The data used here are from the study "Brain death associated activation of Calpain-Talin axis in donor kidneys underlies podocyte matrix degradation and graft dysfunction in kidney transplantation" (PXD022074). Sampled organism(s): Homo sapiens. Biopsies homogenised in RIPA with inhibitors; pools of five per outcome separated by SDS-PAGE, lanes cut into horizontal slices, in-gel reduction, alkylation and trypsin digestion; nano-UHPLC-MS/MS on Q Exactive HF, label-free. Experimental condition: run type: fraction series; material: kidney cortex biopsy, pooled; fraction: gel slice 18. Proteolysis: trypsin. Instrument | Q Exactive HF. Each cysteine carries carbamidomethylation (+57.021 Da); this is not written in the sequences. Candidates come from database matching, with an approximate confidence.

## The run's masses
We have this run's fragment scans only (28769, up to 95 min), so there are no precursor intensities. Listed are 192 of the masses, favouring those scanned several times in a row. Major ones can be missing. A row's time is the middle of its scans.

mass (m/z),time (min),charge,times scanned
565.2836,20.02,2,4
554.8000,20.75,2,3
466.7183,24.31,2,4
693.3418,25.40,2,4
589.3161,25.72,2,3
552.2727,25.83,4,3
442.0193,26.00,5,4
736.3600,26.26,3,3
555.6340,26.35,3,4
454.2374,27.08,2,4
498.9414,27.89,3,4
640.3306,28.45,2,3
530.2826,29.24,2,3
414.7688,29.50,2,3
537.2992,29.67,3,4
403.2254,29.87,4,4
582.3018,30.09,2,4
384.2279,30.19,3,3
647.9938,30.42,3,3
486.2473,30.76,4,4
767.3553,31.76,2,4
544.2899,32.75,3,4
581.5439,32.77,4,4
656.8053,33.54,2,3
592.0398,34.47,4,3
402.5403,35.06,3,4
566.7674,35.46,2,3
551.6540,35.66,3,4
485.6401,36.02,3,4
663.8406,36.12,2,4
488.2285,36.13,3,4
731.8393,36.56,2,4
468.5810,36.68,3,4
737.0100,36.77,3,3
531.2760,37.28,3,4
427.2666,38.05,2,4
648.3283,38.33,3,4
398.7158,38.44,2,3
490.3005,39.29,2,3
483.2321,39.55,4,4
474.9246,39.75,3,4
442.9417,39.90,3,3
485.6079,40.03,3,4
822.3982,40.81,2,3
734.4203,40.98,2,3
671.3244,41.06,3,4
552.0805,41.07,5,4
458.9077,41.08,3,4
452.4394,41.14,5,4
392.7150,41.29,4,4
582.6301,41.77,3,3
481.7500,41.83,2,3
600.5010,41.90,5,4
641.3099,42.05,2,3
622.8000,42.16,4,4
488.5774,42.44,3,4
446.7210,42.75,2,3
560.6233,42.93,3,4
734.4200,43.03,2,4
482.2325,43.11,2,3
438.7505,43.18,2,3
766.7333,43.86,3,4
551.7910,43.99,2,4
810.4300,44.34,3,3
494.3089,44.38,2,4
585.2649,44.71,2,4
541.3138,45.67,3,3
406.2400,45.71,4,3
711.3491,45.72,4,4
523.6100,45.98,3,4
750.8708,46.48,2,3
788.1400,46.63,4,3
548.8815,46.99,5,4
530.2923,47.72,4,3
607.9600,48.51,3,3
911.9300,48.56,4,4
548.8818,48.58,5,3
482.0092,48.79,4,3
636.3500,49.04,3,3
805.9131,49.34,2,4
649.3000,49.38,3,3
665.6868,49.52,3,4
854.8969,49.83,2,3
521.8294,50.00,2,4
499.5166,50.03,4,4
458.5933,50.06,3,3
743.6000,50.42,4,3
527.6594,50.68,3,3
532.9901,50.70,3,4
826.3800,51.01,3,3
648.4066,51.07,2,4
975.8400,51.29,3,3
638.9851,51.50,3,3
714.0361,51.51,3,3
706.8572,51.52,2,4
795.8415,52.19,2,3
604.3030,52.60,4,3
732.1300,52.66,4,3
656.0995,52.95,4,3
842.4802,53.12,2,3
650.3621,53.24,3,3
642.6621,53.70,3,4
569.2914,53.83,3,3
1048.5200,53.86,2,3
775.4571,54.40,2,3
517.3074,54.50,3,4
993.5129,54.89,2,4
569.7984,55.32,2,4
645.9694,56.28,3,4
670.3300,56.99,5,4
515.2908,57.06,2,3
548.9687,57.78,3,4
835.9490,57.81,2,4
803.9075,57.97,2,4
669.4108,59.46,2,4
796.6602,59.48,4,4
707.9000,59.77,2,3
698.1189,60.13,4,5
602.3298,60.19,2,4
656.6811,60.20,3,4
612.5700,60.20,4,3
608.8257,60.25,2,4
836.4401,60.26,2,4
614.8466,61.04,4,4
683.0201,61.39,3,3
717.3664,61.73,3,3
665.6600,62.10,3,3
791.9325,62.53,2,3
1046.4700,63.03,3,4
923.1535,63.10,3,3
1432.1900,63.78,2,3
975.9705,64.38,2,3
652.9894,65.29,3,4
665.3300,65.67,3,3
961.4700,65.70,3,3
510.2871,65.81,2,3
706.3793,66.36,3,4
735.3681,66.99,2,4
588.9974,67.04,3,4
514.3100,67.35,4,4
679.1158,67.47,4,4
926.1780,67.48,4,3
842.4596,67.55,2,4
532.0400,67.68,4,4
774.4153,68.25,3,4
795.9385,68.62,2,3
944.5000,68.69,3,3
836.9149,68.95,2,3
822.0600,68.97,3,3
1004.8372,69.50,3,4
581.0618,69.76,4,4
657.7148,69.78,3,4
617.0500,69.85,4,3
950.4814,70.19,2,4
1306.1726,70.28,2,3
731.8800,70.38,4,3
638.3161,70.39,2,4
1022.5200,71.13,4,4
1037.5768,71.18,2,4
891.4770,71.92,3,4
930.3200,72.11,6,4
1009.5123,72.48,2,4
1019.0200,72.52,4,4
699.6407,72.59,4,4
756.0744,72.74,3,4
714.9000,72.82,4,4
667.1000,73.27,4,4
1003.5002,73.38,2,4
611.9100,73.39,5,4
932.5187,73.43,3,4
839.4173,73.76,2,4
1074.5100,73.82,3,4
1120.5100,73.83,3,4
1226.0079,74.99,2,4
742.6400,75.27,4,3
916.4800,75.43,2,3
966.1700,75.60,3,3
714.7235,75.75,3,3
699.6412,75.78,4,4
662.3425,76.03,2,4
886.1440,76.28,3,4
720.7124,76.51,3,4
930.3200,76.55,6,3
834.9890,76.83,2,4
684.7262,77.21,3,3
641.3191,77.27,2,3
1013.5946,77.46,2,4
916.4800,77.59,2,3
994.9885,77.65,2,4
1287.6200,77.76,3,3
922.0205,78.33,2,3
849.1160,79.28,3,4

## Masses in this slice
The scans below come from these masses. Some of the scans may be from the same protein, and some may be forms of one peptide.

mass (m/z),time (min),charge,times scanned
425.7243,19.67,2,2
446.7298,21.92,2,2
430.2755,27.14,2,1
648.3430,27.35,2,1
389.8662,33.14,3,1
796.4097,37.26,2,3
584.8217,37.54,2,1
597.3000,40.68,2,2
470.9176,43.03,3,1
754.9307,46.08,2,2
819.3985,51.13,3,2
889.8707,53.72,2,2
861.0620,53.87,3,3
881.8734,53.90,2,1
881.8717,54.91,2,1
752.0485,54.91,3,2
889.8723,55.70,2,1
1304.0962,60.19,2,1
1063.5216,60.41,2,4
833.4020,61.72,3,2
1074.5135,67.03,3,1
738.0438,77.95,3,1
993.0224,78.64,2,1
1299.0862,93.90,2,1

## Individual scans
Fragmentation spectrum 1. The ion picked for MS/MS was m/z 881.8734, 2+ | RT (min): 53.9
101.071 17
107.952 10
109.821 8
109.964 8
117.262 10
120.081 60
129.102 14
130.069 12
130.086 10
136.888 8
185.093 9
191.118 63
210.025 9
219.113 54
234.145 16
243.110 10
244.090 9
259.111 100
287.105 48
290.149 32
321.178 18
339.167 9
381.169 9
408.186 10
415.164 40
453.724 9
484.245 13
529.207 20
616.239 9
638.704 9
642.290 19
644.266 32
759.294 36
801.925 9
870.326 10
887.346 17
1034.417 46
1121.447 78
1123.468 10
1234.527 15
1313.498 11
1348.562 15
Labelled peaks:
234.145: y2
321.178: y3
484.245: y4
644.266: y5
759.294: y6
887.346: y7
1034.417: y8
1121.447: y9
1234.527: y10
1348.562: y11
287.105: b2
415.164: b3
529.207: b4
642.290: b5
129.102: y1-H2O
130.086: y1-NH3
870.326: y7-NH3
259.111: a2
243.110: internal QN
244.090: internal QD
101.071: immonium Q
120.081: immonium F
Call: [+26.0157]-EMQNLSFQDCYSSK - 90%
From: Enoyl-CoA hydratase, mitochondrial (ECHS1, P30084)

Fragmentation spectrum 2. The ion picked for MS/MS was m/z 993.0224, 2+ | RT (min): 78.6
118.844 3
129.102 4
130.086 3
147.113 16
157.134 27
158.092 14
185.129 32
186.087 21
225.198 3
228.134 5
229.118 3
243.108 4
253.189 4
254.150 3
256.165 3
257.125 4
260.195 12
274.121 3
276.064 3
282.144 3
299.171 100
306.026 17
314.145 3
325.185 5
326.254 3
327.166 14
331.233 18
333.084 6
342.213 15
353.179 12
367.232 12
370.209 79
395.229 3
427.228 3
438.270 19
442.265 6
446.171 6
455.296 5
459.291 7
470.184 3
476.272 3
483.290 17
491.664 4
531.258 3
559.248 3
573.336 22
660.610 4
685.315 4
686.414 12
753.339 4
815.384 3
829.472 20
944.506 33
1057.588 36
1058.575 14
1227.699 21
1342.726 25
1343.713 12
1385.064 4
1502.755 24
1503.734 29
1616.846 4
Labelled peaks:
147.113: y1
260.195: y2
331.233: y3
459.291: y4
573.336: y5
686.414: y6
829.472: y7
944.506: y8
1057.588: y9
1227.699: y11
1342.726: y12
1502.755: y13
185.129: b2
299.171: b3
370.209: b4
483.290: b5
815.384: b8
129.102: y1-H2O
130.086: y1-NH3
442.265: y4-NH3
282.144: b3-NH3
353.179: b4-NH3
157.134: a2
342.213: a4
455.296: a5
158.092: internal NA-CO
186.087: internal NA
228.134: internal LN
229.118: internal ID
243.108: internal NQ
274.121: internal LC
276.064: internal CD
314.145: internal NQA
333.084: internal CDG
427.228: internal LNQA
446.171: internal LCDG
Call: ALNALCDGLIDE[+14.0157]LNQALK - 85%
From: Enoyl-CoA hydratase, mitochondrial (ECHS1, P30084)

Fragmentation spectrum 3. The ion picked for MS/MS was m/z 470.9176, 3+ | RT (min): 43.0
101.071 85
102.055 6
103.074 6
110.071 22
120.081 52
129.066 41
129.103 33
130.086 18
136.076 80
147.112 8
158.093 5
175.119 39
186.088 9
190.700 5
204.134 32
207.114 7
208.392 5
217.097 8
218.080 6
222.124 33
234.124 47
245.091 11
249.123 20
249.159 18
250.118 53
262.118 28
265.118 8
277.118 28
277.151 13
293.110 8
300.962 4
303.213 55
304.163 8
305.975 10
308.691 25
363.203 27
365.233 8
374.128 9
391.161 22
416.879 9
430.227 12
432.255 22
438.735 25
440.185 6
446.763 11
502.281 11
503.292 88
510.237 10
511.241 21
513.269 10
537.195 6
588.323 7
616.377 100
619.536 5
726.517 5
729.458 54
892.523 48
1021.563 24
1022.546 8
Labelled peaks:
175.119: y1
303.213: y2
432.255: y3
503.292: y4
616.377: y5
308.691: y5++
729.458: y6
365.233: y6++
892.523: y7
446.763: y7++
1021.563: y8
129.066: b2
158.093: y1-NH3
502.281: y8-H2O++
101.071: a2
186.088: internal AN
234.124: internal NF-CO
249.123: internal FE-CO
262.118: internal NF
265.118: internal EY-CO
277.118: internal FE
293.110: internal EY
391.161: internal NFE
102.055: immonium E
120.081: immonium F
136.076: immonium Y
Call: GANFEYIIAEKR - 99%
From: Enoyl-CoA hydratase, mitochondrial (ECHS1, P30084)

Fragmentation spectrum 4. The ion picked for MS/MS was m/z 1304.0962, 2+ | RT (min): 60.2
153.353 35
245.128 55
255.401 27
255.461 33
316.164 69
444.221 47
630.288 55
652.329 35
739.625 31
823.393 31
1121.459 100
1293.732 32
Labelled peaks:
1121.459: y9
245.128: b2
316.164: b3
444.221: b5
630.288: b7
Call: [+26.0157]-AFAAGADIKEMQNLSFQDCYSSK - 40%
From: Enoyl-CoA hydratase, mitochondrial (ECHS1, P30084), if the peptide is right

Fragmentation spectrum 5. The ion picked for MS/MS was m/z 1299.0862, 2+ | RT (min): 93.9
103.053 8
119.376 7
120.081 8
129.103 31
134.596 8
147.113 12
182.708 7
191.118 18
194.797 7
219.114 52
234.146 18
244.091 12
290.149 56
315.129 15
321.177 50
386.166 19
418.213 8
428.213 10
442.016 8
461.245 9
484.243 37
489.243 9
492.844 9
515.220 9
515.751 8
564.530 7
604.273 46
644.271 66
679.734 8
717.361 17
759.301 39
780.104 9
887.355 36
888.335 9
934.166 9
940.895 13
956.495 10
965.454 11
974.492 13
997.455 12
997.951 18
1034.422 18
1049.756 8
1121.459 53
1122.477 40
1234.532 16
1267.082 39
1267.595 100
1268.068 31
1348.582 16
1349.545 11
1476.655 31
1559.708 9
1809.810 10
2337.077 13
Compared with scan 1, this peptide measures about 834.43 Da heavier. Shared peaks include that scan's y4, y5, y6, y7, y8, y9, y10 and y11.
Labelled peaks:
147.113: y1
234.146: y2
321.177: y3
484.243: y4
644.271: y5
759.301: y6
887.355: y7
1034.422: y8
1121.459: y9
1234.532: y10
1348.582: y11
1476.655: y12
940.895: y15++
997.455: y16++
219.114: b2
290.149: b3
418.213: b5
489.243: b6
604.273: b7
717.361: b8
974.492: b10
129.103: y1-H2O
965.454: y16-CH4SO++
956.495: b10-H2O
191.118: a2
1267.082: precursor-CH4SO++
244.091: internal QD
315.129: internal AGAD
120.081: immonium F
997.951: y16++ M+1
1267.595: precursor-CH4SO++ M+1
Call: AFAAGADIKEM[+15.9949]QNLSFQDCYSSK - 99%
From: Enoyl-CoA hydratase, mitochondrial (ECHS1, P30084)

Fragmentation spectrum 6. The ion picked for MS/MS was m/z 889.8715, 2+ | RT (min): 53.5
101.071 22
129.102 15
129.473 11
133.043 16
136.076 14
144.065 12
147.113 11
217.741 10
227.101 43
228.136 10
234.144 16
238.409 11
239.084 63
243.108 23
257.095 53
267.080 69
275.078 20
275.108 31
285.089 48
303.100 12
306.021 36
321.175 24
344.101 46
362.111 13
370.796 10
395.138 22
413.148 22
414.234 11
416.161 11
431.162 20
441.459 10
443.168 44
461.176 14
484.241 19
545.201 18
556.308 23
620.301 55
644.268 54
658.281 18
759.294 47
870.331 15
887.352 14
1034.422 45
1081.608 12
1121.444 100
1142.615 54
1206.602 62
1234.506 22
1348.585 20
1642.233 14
Compared with scan 1, this peptide measures about 16.00 Da heavier. Shared peaks include that scan's y3, y4, y5, y6, y7, y8, y9 and y11. Moved by the same mass: that scan's b2 to 303.100, b3 to 431.162, b4 to 545.201, b5 to 658.281.
Labelled peaks:
147.113: y1
234.144: y2
321.175: y3
484.241: y4
644.268: y5
759.294: y6
887.352: y7
1034.422: y8
1121.444: y9
1348.585: y11
303.100: b2
431.162: b3
545.201: b4
658.281: b5
129.102: y1-H2O
870.331: y7-NH3
285.089: b2-H2O
413.148: b3-H2O
275.108: a2
101.071: immonium Q
133.043: immonium C(cam)
136.076: immonium Y
Call: [+26.0157]-EM[+15.9949]QNLSFQDCYSSK - 85%
From: Enoyl-CoA hydratase, mitochondrial (ECHS1, P30084)

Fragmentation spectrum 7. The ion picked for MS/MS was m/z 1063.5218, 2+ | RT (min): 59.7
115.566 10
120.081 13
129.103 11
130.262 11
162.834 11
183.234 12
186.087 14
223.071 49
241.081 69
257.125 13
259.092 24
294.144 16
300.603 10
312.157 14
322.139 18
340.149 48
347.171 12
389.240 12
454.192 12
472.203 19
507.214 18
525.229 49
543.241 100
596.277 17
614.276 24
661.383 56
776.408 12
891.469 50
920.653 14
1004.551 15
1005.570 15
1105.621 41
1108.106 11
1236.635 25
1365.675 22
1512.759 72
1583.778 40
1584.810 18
Labelled peaks:
389.240: y3
661.383: y6
891.469: y8
1004.551: y9
1105.621: y10
1236.635: y11
1365.675: y12
1512.759: y13
1583.778: y14
259.092: b2
472.203: b4
543.241: b5
614.276: b6
129.103: y1-H2O
241.081: b2-H2O
340.149: b3-H2O
454.192: b4-H2O
525.229: b5-H2O
596.277: b6-H2O
186.087: internal NA
257.125: internal NAA
120.081: immonium F
Call: [+42.0106]-ESVNAAFEMTLTEGSKLEK - 90%
From: Enoyl-CoA hydratase, mitochondrial (ECHS1, P30084)

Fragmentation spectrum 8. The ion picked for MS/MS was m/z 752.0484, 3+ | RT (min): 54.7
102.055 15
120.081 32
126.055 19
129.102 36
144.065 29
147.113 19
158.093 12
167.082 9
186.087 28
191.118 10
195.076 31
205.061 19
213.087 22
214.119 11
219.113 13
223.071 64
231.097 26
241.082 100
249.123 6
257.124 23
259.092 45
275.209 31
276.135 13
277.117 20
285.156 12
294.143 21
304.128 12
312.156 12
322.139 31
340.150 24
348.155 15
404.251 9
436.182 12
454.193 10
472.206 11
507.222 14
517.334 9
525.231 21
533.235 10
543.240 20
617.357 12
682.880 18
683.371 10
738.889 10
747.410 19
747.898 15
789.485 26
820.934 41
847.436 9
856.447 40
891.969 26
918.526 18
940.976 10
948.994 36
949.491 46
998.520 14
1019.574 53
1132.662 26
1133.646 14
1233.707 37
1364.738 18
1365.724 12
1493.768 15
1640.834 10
Compared with scan 7, the neutral mass is about 128.09 Da heavier. Shared peaks include that scan's b2, b4 and b5. Shifted by that mass: that scan's y3 to 517.334 (y4 here), y6 to 789.485 (y7 here), y8 to 1019.574 (y9 here), y9 to 1132.662 (y10 here), y10 to 1233.707 (y11 here).
Labelled peaks:
147.113: y1
275.209: y2
404.251: y3
517.334: y4
789.485: y7
918.526: y8
1019.574: y9
1132.662: y10
1233.707: y11
617.357: y11++
1364.738: y12
682.880: y12++
1493.768: y13
747.410: y13++
1640.834: y14
820.934: y14++
856.447: y15++
891.969: y16++
948.994: y17++
998.520: y18++
259.092: b2
472.206: b4
543.240: b5
129.102: y1-H2O
738.889: y13-NH3++
847.436: y15-H2O++
241.082: b2-H2O
340.150: b3-H2O
454.193: b4-H2O
525.231: b5-H2O
144.065: a1
231.097: a2
158.093: internal NA-CO
186.087: internal NA
191.118: internal AF-CO
214.119: internal VN
219.113: internal AF
249.123: internal FE-CO
257.124: internal NAA
277.117: internal FE
285.156: internal VNA
348.155: internal AFE
102.055: immonium E
120.081: immonium F
949.491: y17++ M+1
Call: [+42.0106]-ESVNAAFEMTLTEGSKLEKK - 80%
From: Enoyl-CoA hydratase, mitochondrial (ECHS1, P30084), if the peptide is right

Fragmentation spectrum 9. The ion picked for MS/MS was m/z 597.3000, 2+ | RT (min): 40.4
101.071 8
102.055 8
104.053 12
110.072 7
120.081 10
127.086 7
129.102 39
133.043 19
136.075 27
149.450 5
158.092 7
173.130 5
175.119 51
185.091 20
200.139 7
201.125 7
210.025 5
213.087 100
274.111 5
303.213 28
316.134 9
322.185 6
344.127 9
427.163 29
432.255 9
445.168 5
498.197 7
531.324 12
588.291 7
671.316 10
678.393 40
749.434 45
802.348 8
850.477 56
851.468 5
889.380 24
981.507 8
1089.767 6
Labelled peaks:
175.119: y1
303.213: y2
432.255: y3
531.324: y4
678.393: y5
749.434: y6
850.477: y7
213.087: b2
344.127: b3
158.092: y1-NH3
427.163: b4-H2O
498.197: b5-H2O
185.091: a2
316.134: a3
588.291: precursor-H2O++
102.055: immonium E
104.053: immonium M
120.081: immonium F
Call: [+26.0157]-EGMTAFVEKR - 90%
From: Enoyl-CoA hydratase, mitochondrial (ECHS1, P30084)

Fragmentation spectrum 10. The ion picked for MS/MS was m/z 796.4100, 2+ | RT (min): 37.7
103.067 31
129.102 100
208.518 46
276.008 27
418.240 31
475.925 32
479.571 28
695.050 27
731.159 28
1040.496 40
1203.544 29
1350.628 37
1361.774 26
Labelled peaks:
418.240: y3
1040.496: y9
1203.544: y10
1350.628: y11
129.102: y1-H2O
Call: KLFYSTFATDDRK - 90%
From: Enoyl-CoA hydratase, mitochondrial (ECHS1, P30084)

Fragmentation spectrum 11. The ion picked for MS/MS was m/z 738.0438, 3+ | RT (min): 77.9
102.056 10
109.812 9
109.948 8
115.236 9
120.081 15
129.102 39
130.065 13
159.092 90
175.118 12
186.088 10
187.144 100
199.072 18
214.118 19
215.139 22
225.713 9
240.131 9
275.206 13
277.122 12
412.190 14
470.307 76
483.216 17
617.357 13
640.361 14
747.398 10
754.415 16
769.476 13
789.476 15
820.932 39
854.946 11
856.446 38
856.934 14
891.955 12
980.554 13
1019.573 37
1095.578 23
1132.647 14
Labelled peaks:
275.206: y2
789.476: y7
1019.573: y9
1132.647: y10
617.357: y11++
747.398: y13++
820.932: y14++
856.446: y15++
891.955: y16++
129.102: y1-H2O
199.072: b2-H2O
412.190: b4-H2O
483.216: b5-H2O
102.056: a1
120.081: immonium F
Call: ESVNAAFEMTLTEGSKLEKK - 90%
From: Enoyl-CoA hydratase, mitochondrial (ECHS1, P30084)

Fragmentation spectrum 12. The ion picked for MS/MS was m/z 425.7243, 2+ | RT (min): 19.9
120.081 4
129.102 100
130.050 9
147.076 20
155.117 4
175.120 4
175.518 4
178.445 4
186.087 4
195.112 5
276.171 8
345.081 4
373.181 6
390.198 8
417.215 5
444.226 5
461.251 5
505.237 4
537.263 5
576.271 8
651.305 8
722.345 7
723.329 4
Labelled peaks:
147.076: y1
390.198: y3
537.263: y4
651.305: y5
722.345: y6
461.251: b4
130.050: y1-NH3
444.226: b4-NH3
417.215: precursor-NH3++
505.237: internal NFKD
120.081: immonium F
Call: KANFKDQ - 99%
From: Enoyl-CoA hydratase, mitochondrial (ECHS1, P30084)

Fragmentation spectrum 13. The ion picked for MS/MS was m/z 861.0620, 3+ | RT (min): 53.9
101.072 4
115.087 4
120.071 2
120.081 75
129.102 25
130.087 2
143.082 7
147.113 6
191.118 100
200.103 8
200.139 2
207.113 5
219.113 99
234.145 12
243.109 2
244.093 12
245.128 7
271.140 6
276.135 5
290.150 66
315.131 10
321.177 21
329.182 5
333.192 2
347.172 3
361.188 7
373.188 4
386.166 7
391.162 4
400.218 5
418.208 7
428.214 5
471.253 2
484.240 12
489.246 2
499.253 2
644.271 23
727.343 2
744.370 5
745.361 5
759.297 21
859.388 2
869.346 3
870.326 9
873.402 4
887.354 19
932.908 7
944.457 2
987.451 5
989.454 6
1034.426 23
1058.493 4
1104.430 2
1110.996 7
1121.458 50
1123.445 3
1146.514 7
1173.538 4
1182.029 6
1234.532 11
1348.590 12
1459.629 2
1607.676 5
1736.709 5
Compared with scan 5, the neutral mass is about 15.99 Da lighter. Shared peaks include that scan's y4, y5, y6, y7, y8, y9, y10 and y11. Moved by the same mass, divided by the ion's charge: scan 5's y15++ to 932.908, y16++ to 989.454.
Labelled peaks:
147.113: y1
234.145: y2
321.177: y3
484.240: y4
644.271: y5
759.297: y6
887.354: y7
1034.426: y8
1121.458: y9
1234.532: y10
1348.590: y11
1607.676: y13
1736.709: y14
932.908: y15++
989.454: y16++
1110.996: y19++
1146.514: y20++
1182.029: y21++
219.113: b2
290.150: b3
361.188: b4
418.208: b5
489.246: b6
129.102: y1-H2O
130.087: y1-NH3
869.346: y7-H2O
870.326: y7-NH3
1104.430: y9-NH3
1459.629: y12-NH3
191.118: a2
333.192: a4
115.087: internal AA-CO
143.082: internal AA
200.103: internal AAG
243.109: internal QN
244.093: internal QD
271.140: internal AAGA
276.135: internal FQ
315.131: internal AGAD
347.172: internal FAAG
391.162: internal FQD
101.072: immonium Q
120.081: immonium F
Call: AFAAGADIKEMQNLSFQDCYSSK - 99%
From: Enoyl-CoA hydratase, mitochondrial (ECHS1, P30084)

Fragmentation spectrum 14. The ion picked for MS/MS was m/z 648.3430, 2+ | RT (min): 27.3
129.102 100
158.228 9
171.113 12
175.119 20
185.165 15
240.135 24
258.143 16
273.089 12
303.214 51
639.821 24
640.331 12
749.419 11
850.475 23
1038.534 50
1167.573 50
Relative to scan 9, the neutral mass is about 102.09 Da heavier. Recurring here: that scan's y1, y2, y6 and y7.
Labelled peaks:
175.119: y1
303.214: y2
749.419: y6
850.475: y7
1038.534: y9
1167.573: y10
258.143: b2
240.135: b2-H2O
639.821: precursor-NH3++
Call: KEGMTAFVEKR - 99%
From: Enoyl-CoA hydratase, mitochondrial (ECHS1, P30084)

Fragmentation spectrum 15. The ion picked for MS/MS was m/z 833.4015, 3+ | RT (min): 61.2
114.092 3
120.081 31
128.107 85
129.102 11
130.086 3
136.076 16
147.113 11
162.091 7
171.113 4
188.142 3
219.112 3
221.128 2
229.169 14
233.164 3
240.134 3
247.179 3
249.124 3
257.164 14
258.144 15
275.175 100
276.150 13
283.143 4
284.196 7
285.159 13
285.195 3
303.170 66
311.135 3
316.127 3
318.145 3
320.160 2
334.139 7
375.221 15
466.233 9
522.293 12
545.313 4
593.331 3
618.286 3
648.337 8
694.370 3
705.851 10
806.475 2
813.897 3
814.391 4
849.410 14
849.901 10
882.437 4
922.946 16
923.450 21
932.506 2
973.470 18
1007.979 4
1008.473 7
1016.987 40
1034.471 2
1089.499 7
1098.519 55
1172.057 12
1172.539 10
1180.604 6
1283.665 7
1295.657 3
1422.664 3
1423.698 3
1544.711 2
Labelled peaks:
147.113: y1
276.150: y2
375.221: y3
522.293: y4
593.331: y5
694.370: y6
882.437: y8
1295.657: y11
648.337: y11++
705.851: y12++
813.897: y14++
849.410: y15++
922.946: y16++
1016.987: y18++
1098.519: y19++
1172.057: y20++
303.170: b2
466.233: b3
973.470: b8
129.102: y1-H2O
130.086: y1-NH3
258.144: y2-H2O
1007.979: y18-H2O++
1008.473: y18-NH3++
1089.499: y19-H2O++
285.159: b2-H2O
128.107: a1
275.175: a2
219.112: internal FA
221.128: internal TF-CO
249.124: internal TF
320.160: internal TFA
120.081: immonium F
136.076: immonium Y
923.450: y16++ M+1
Call: [+42.0106]-LFYSTFATDDRKEGMTAFVEK - 85%
From: Enoyl-CoA hydratase, mitochondrial (ECHS1, P30084)

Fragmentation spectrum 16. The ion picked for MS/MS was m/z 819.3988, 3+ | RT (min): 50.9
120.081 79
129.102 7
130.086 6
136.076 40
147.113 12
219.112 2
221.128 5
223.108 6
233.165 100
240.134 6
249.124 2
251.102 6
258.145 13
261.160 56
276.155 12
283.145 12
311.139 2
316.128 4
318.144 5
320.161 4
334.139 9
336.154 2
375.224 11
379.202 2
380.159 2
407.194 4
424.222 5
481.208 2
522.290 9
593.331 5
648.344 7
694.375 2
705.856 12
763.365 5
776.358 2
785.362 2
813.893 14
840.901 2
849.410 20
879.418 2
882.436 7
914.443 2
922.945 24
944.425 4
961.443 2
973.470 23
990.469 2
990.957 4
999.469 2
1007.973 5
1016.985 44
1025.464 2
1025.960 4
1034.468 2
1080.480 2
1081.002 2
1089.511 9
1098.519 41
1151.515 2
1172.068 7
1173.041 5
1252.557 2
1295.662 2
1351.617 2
Against scan 15, the neutral mass is about 42.01 Da lighter. The peaks in common include scan 15's y8, y11++, y12++, y14++, y15++, y16++, y18++ and y19++. Shifted by that mass: that scan's b2 to 261.160, b3 to 424.222.
Labelled peaks:
147.113: y1
276.155: y2
375.224: y3
522.290: y4
593.331: y5
694.375: y6
882.436: y8
648.344: y11++
705.856: y12++
763.365: y13++
813.893: y14++
849.410: y15++
922.945: y16++
973.470: y17++
1016.985: y18++
1098.519: y19++
261.160: b2
424.222: b3
129.102: y1-H2O
130.086: y1-NH3
258.145: y2-H2O
840.901: y15-NH3++
1007.973: y18-H2O++
1089.511: y19-H2O++
233.165: a2
219.112: internal FA
221.128: internal TF-CO
223.108: internal YS-CO
249.124: internal TF
251.102: internal YS
283.145: internal FY-CO
311.139: internal FY
318.144: internal STF-H2O
320.161: internal TFA
336.154: internal STF
407.194: internal STFA
120.081: immonium F
136.076: immonium Y
Call: LFYSTFATDDRKEGMTAFVEK - 99%
From: Enoyl-CoA hydratase, mitochondrial (ECHS1, P30084)

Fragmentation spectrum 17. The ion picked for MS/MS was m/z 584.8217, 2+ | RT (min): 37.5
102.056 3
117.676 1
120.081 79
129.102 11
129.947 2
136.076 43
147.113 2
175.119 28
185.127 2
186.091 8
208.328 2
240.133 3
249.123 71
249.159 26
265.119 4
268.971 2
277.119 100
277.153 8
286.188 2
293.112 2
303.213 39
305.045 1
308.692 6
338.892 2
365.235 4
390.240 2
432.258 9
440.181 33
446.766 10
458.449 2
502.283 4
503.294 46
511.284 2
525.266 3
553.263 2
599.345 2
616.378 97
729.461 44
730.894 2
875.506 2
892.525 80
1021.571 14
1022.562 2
Against scan 3, this peptide measures about 242.10 Da lighter. Recurring here: scan 3's y4, y5, y5++, y6, y6++, y7, y7++ and y8.
Labelled peaks:
175.119: y1
303.213: y2
432.258: y3
503.294: y4
616.378: y5
308.692: y5++
729.461: y6
365.235: y6++
892.525: y7
446.766: y7++
1021.571: y8
511.284: y8++
277.119: b2
440.181: b3
553.263: b4
286.188: y2-NH3
599.345: y5-NH3
875.506: y7-NH3
502.283: y8-H2O++
249.123: a2
185.127: internal IA
249.159: internal YI-CO
265.119: internal EY-CO
277.153: internal YI
293.112: internal EY
390.240: internal YII
102.056: immonium E
120.081: immonium F
136.076: immonium Y
Call: FEYIIAEKR - 99%
From: Enoyl-CoA hydratase, mitochondrial (ECHS1, P30084)

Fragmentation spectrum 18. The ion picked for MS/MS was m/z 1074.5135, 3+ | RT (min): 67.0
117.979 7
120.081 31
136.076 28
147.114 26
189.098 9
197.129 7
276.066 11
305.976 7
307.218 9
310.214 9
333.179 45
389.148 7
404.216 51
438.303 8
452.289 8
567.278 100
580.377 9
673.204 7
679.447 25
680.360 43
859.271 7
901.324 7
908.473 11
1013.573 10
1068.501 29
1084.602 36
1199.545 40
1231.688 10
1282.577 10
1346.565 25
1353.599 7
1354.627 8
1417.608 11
Labelled peaks:
147.114: y1
333.179: y3
404.216: y4
567.278: y5
680.360: y6
908.473: y8
1068.501: y9
1199.545: y10
1346.565: y11
1417.608: y12
438.303: b4
580.377: b6
679.447: b7
1013.573: b10
1084.602: b11
1231.688: b12
1282.577: y11-CH4SO
307.218: b3-H2O
197.129: internal PV
276.066: internal CD
310.214: internal PVI
389.148: internal CDI
452.289: internal PVIAA
120.081: immonium F
136.076: immonium Y
Call: KPVIAAVNGYAFGGGCELAM[+15.9949]MCDIIYAGEK - 98%
From: Enoyl-CoA hydratase, mitochondrial (ECHS1, P30084)

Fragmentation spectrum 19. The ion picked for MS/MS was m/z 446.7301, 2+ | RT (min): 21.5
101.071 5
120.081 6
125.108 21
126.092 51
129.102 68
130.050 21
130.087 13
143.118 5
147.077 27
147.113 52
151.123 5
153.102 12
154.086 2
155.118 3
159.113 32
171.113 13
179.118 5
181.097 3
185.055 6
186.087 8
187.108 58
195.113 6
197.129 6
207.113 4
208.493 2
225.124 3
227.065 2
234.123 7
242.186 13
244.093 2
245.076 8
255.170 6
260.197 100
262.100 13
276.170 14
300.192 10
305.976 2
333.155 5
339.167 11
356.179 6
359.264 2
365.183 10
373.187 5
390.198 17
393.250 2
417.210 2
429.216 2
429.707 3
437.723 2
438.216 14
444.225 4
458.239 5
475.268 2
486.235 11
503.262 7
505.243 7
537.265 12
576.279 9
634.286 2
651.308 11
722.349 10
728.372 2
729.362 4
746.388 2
Relative to scan 12, the neutral mass is about 42.01 Da heavier. The peaks in common include that scan's y1, y3, y4, y5 and y6. Moved by the same mass: that scan's b4 to 503.262.
Labelled peaks:
147.077: y1
262.100: y2
390.198: y3
537.265: y4
651.308: y5
722.349: y6
171.113: b1
503.262: b4
746.388: b6
130.050: y1-NH3
244.093: y2-H2O
245.076: y2-NH3
634.286: y5-NH3
225.124: b2-NH3
339.167: b3-NH3
486.235: b4-NH3
728.372: b6-H2O
729.362: b6-NH3
365.183: b6-NH3++
143.118: a1
475.268: a4
437.723: precursor-H2O++
438.216: precursor-NH3++
333.155: internal ANF
505.243: internal NFKD
101.071: immonium Q
120.081: immonium F
Call: [+42.0106]-KANFKDQ - 90%
From: Enoyl-CoA hydratase, mitochondrial (ECHS1, P30084)

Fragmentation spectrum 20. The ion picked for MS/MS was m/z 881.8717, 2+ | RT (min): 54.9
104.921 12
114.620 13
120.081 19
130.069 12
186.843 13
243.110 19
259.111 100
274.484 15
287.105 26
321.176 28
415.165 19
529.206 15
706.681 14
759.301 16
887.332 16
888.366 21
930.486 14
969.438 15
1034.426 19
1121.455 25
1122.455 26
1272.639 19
The same precursor as scan 1. Shared peaks include that scan's b2, b3, b4, y3, y6, y8 and y9.
Labelled peaks:
321.176: y3
759.301: y6
1034.426: y8
1121.455: y9
287.105: b2
415.165: b3
529.206: b4
259.111: a2
243.110: internal QN
120.081: immonium F
1122.455: y9 M+1
Call: [+26.0157]-EMQNLSFQDCYSSK - 90%
From: Enoyl-CoA hydratase, mitochondrial (ECHS1, P30084)

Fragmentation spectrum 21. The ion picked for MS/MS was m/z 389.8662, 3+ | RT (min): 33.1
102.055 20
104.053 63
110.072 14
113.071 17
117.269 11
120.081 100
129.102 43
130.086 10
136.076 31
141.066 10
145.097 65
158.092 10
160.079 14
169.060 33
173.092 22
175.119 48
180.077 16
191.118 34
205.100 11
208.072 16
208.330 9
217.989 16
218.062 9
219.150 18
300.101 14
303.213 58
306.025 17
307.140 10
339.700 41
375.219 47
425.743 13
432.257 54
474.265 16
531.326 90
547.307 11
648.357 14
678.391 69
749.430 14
Against scan 9, this peptide measures about 26.01 Da lighter. Recurring here: that scan's y1, y2, y3, y4, y5 and y6.
Labelled peaks:
175.119: y1
303.213: y2
432.257: y3
531.326: y4
678.391: y5
339.700: y5++
749.430: y6
375.219: y6++
425.743: y7++
158.092: y1-NH3
169.060: b2-H2O
300.101: b3-H2O
102.055: a1
145.097: internal TA-CO
173.092: internal TA
104.053: immonium M
120.081: immonium F
Call: EGMTAFVEKR - 99%
From: Enoyl-CoA hydratase, mitochondrial (ECHS1, P30084)

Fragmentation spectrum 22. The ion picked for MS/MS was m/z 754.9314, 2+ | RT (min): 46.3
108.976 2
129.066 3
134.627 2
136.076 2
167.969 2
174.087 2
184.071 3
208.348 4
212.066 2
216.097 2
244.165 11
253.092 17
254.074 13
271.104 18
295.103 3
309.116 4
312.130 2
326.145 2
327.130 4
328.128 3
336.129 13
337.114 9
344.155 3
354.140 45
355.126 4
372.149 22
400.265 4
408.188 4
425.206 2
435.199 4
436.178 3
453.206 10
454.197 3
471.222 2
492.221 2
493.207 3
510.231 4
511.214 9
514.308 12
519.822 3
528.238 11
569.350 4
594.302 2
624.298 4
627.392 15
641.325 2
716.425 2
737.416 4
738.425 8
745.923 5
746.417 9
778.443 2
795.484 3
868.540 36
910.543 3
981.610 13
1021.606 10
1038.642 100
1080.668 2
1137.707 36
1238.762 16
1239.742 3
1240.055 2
Labelled peaks:
244.165: y2
400.265: y3
514.308: y4
627.392: y5
868.540: y7
981.610: y8
1038.642: y9
519.822: y9++
1137.707: y10
569.350: y10++
1238.762: y11
271.104: b2
372.149: b3
471.222: b4
528.238: b5
641.325: b6
738.425: y6-NH3
1021.606: y9-NH3
253.092: b2-H2O
254.074: b2-NH3
354.140: b3-H2O
355.126: b3-NH3
453.206: b4-H2O
454.197: b4-NH3
510.231: b5-H2O
511.214: b5-NH3
624.298: b6-NH3
129.066: a1
344.155: a3
745.923: precursor-H2O++
746.417: precursor-NH3++
216.097: internal NT
Call: [+42.0106]-NNTVGLIQLNRPK - 40%
From: Enoyl-CoA hydratase, mitochondrial (ECHS1, P30084), if the peptide is right

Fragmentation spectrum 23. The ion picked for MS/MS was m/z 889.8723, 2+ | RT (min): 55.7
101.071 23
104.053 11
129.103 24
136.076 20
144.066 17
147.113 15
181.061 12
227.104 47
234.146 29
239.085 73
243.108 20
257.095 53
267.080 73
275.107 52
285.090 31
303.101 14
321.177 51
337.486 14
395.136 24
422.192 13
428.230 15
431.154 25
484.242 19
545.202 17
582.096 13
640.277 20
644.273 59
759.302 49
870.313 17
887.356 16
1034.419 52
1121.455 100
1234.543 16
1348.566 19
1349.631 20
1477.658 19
Compared with scan 1, the neutral mass is about 16.00 Da heavier. Recurring here: that scan's y4, y5, y6, y7, y8, y9, y10 and y11. Moved by the same mass: that scan's b2 to 303.101, b3 to 431.154, b4 to 545.202.
Labelled peaks:
147.113: y1
234.146: y2
321.177: y3
484.242: y4
644.273: y5
759.302: y6
887.356: y7
1034.419: y8
1121.455: y9
1234.543: y10
1348.566: y11
303.101: b2
431.154: b3
545.202: b4
129.103: y1-H2O
285.090: b2-H2O
640.277: b5-H2O
144.066: a1
275.107: a2
243.108: internal QN
101.071: immonium Q
104.053: immonium M
136.076: immonium Y
Call: [+42.0106]-EMQNLSFQDCYSSK - 85%
From: Enoyl-CoA hydratase, mitochondrial (ECHS1, P30084)

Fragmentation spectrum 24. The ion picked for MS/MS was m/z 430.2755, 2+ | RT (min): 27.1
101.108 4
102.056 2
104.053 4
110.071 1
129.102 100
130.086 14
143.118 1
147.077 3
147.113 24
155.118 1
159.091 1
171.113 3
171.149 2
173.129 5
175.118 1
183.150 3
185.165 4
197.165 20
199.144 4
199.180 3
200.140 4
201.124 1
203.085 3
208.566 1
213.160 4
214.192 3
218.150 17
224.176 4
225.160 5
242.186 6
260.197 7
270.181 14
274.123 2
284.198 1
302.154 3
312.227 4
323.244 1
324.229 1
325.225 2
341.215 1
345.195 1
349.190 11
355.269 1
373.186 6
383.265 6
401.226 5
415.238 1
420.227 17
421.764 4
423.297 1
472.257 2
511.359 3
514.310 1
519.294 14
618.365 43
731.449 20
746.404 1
Labelled peaks:
147.113: y1
218.150: y2
349.190: y3
420.227: y4
519.294: y5
618.365: y6
731.449: y7
242.186: b2
511.359: b5
129.102: y1-H2O
130.086: y1-NH3
200.140: y2-H2O
201.124: y2-NH3
224.176: b2-H2O
225.160: b2-NH3
323.244: b3-H2O
324.229: b3-NH3
423.297: b4-NH3
101.108: a1
214.192: a2
421.764: precursor-NH3++
143.118: internal VA-CO
171.113: internal VA
171.149: internal VV-CO
185.165: internal IV-CO
199.144: internal VV
203.085: internal AM
213.160: internal IV
270.181: internal VVA
274.123: internal AMA
302.154: internal VAM
312.227: internal IVV
383.265: internal IVVA
104.053: immonium M
Call: KIVVAMAK - 99%
From: Enoyl-CoA hydratase, mitochondrial (ECHS1, P30084)

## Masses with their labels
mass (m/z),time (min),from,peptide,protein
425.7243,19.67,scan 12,KANFKDQ,ECHS1
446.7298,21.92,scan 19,[+42.0106]-KANFKDQ,ECHS1
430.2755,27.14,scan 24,KIVVAMAK,ECHS1
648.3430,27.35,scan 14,KEGMTAFVEKR,ECHS1
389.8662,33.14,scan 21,EGMTAFVEKR,ECHS1
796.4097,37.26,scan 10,KLFYSTFATDDRK,ECHS1
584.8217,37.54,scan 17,FEYIIAEKR,ECHS1
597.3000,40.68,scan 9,[+26.0157]-EGMTAFVEKR,ECHS1
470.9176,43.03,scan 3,GANFEYIIAEKR,ECHS1
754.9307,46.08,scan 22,[+42.0106]-NNTVGLIQLNRPK (only a guess),"ECHS1, if the peptide is right"
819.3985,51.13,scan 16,LFYSTFATDDRKEGMTAFVEK,ECHS1
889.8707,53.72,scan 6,[+26.0157]-EM[+15.9949]QNLSFQDCYSSK,ECHS1
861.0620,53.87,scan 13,AFAAGADIKEMQNLSFQDCYSSK,ECHS1
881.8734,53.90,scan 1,[+26.0157]-EMQNLSFQDCYSSK,ECHS1
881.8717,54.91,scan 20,[+26.0157]-EMQNLSFQDCYSSK,ECHS1
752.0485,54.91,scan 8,[+42.0106]-ESVNAAFEMTLTEGSKLEKK (uncertain),"ECHS1, if the peptide is right"
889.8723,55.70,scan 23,[+42.0106]-EMQNLSFQDCYSSK,ECHS1
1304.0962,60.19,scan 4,[+26.0157]-AFAAGADIKEMQNLSFQDCYSSK (only a guess),"ECHS1, if the peptide is right"
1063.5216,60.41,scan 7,[+42.0106]-ESVNAAFEMTLTEGSKLEK,ECHS1
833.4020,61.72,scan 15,[+42.0106]-LFYSTFATDDRKEGMTAFVEK,ECHS1
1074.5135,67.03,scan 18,KPVIAAVNGYAFGGGCELAM[+15.9949]MCDIIYAGEK,ECHS1
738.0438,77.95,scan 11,ESVNAAFEMTLTEGSKLEKK,ECHS1
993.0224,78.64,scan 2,ALNALCDGLIDE[+14.0157]LNQALK,ECHS1
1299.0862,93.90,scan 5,AFAAGADIKEM[+15.9949]QNLSFQDCYSSK,ECHS1

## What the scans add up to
- Scans 1, 2, 3, 5, 6, 7, 9, 10, 11, 12, 13, 14, 15, 16, 17, 18, 19, 20, 21, 23 and 24: 14 peptides of Enoyl-CoA hydratase, mitochondrial (ECHS1, P30084). These scans cover residues 30-41, 57-74, 93-115, 128-157 and 234-290 of its 290 residues. Scans 4, 8 and 22 may belong here too.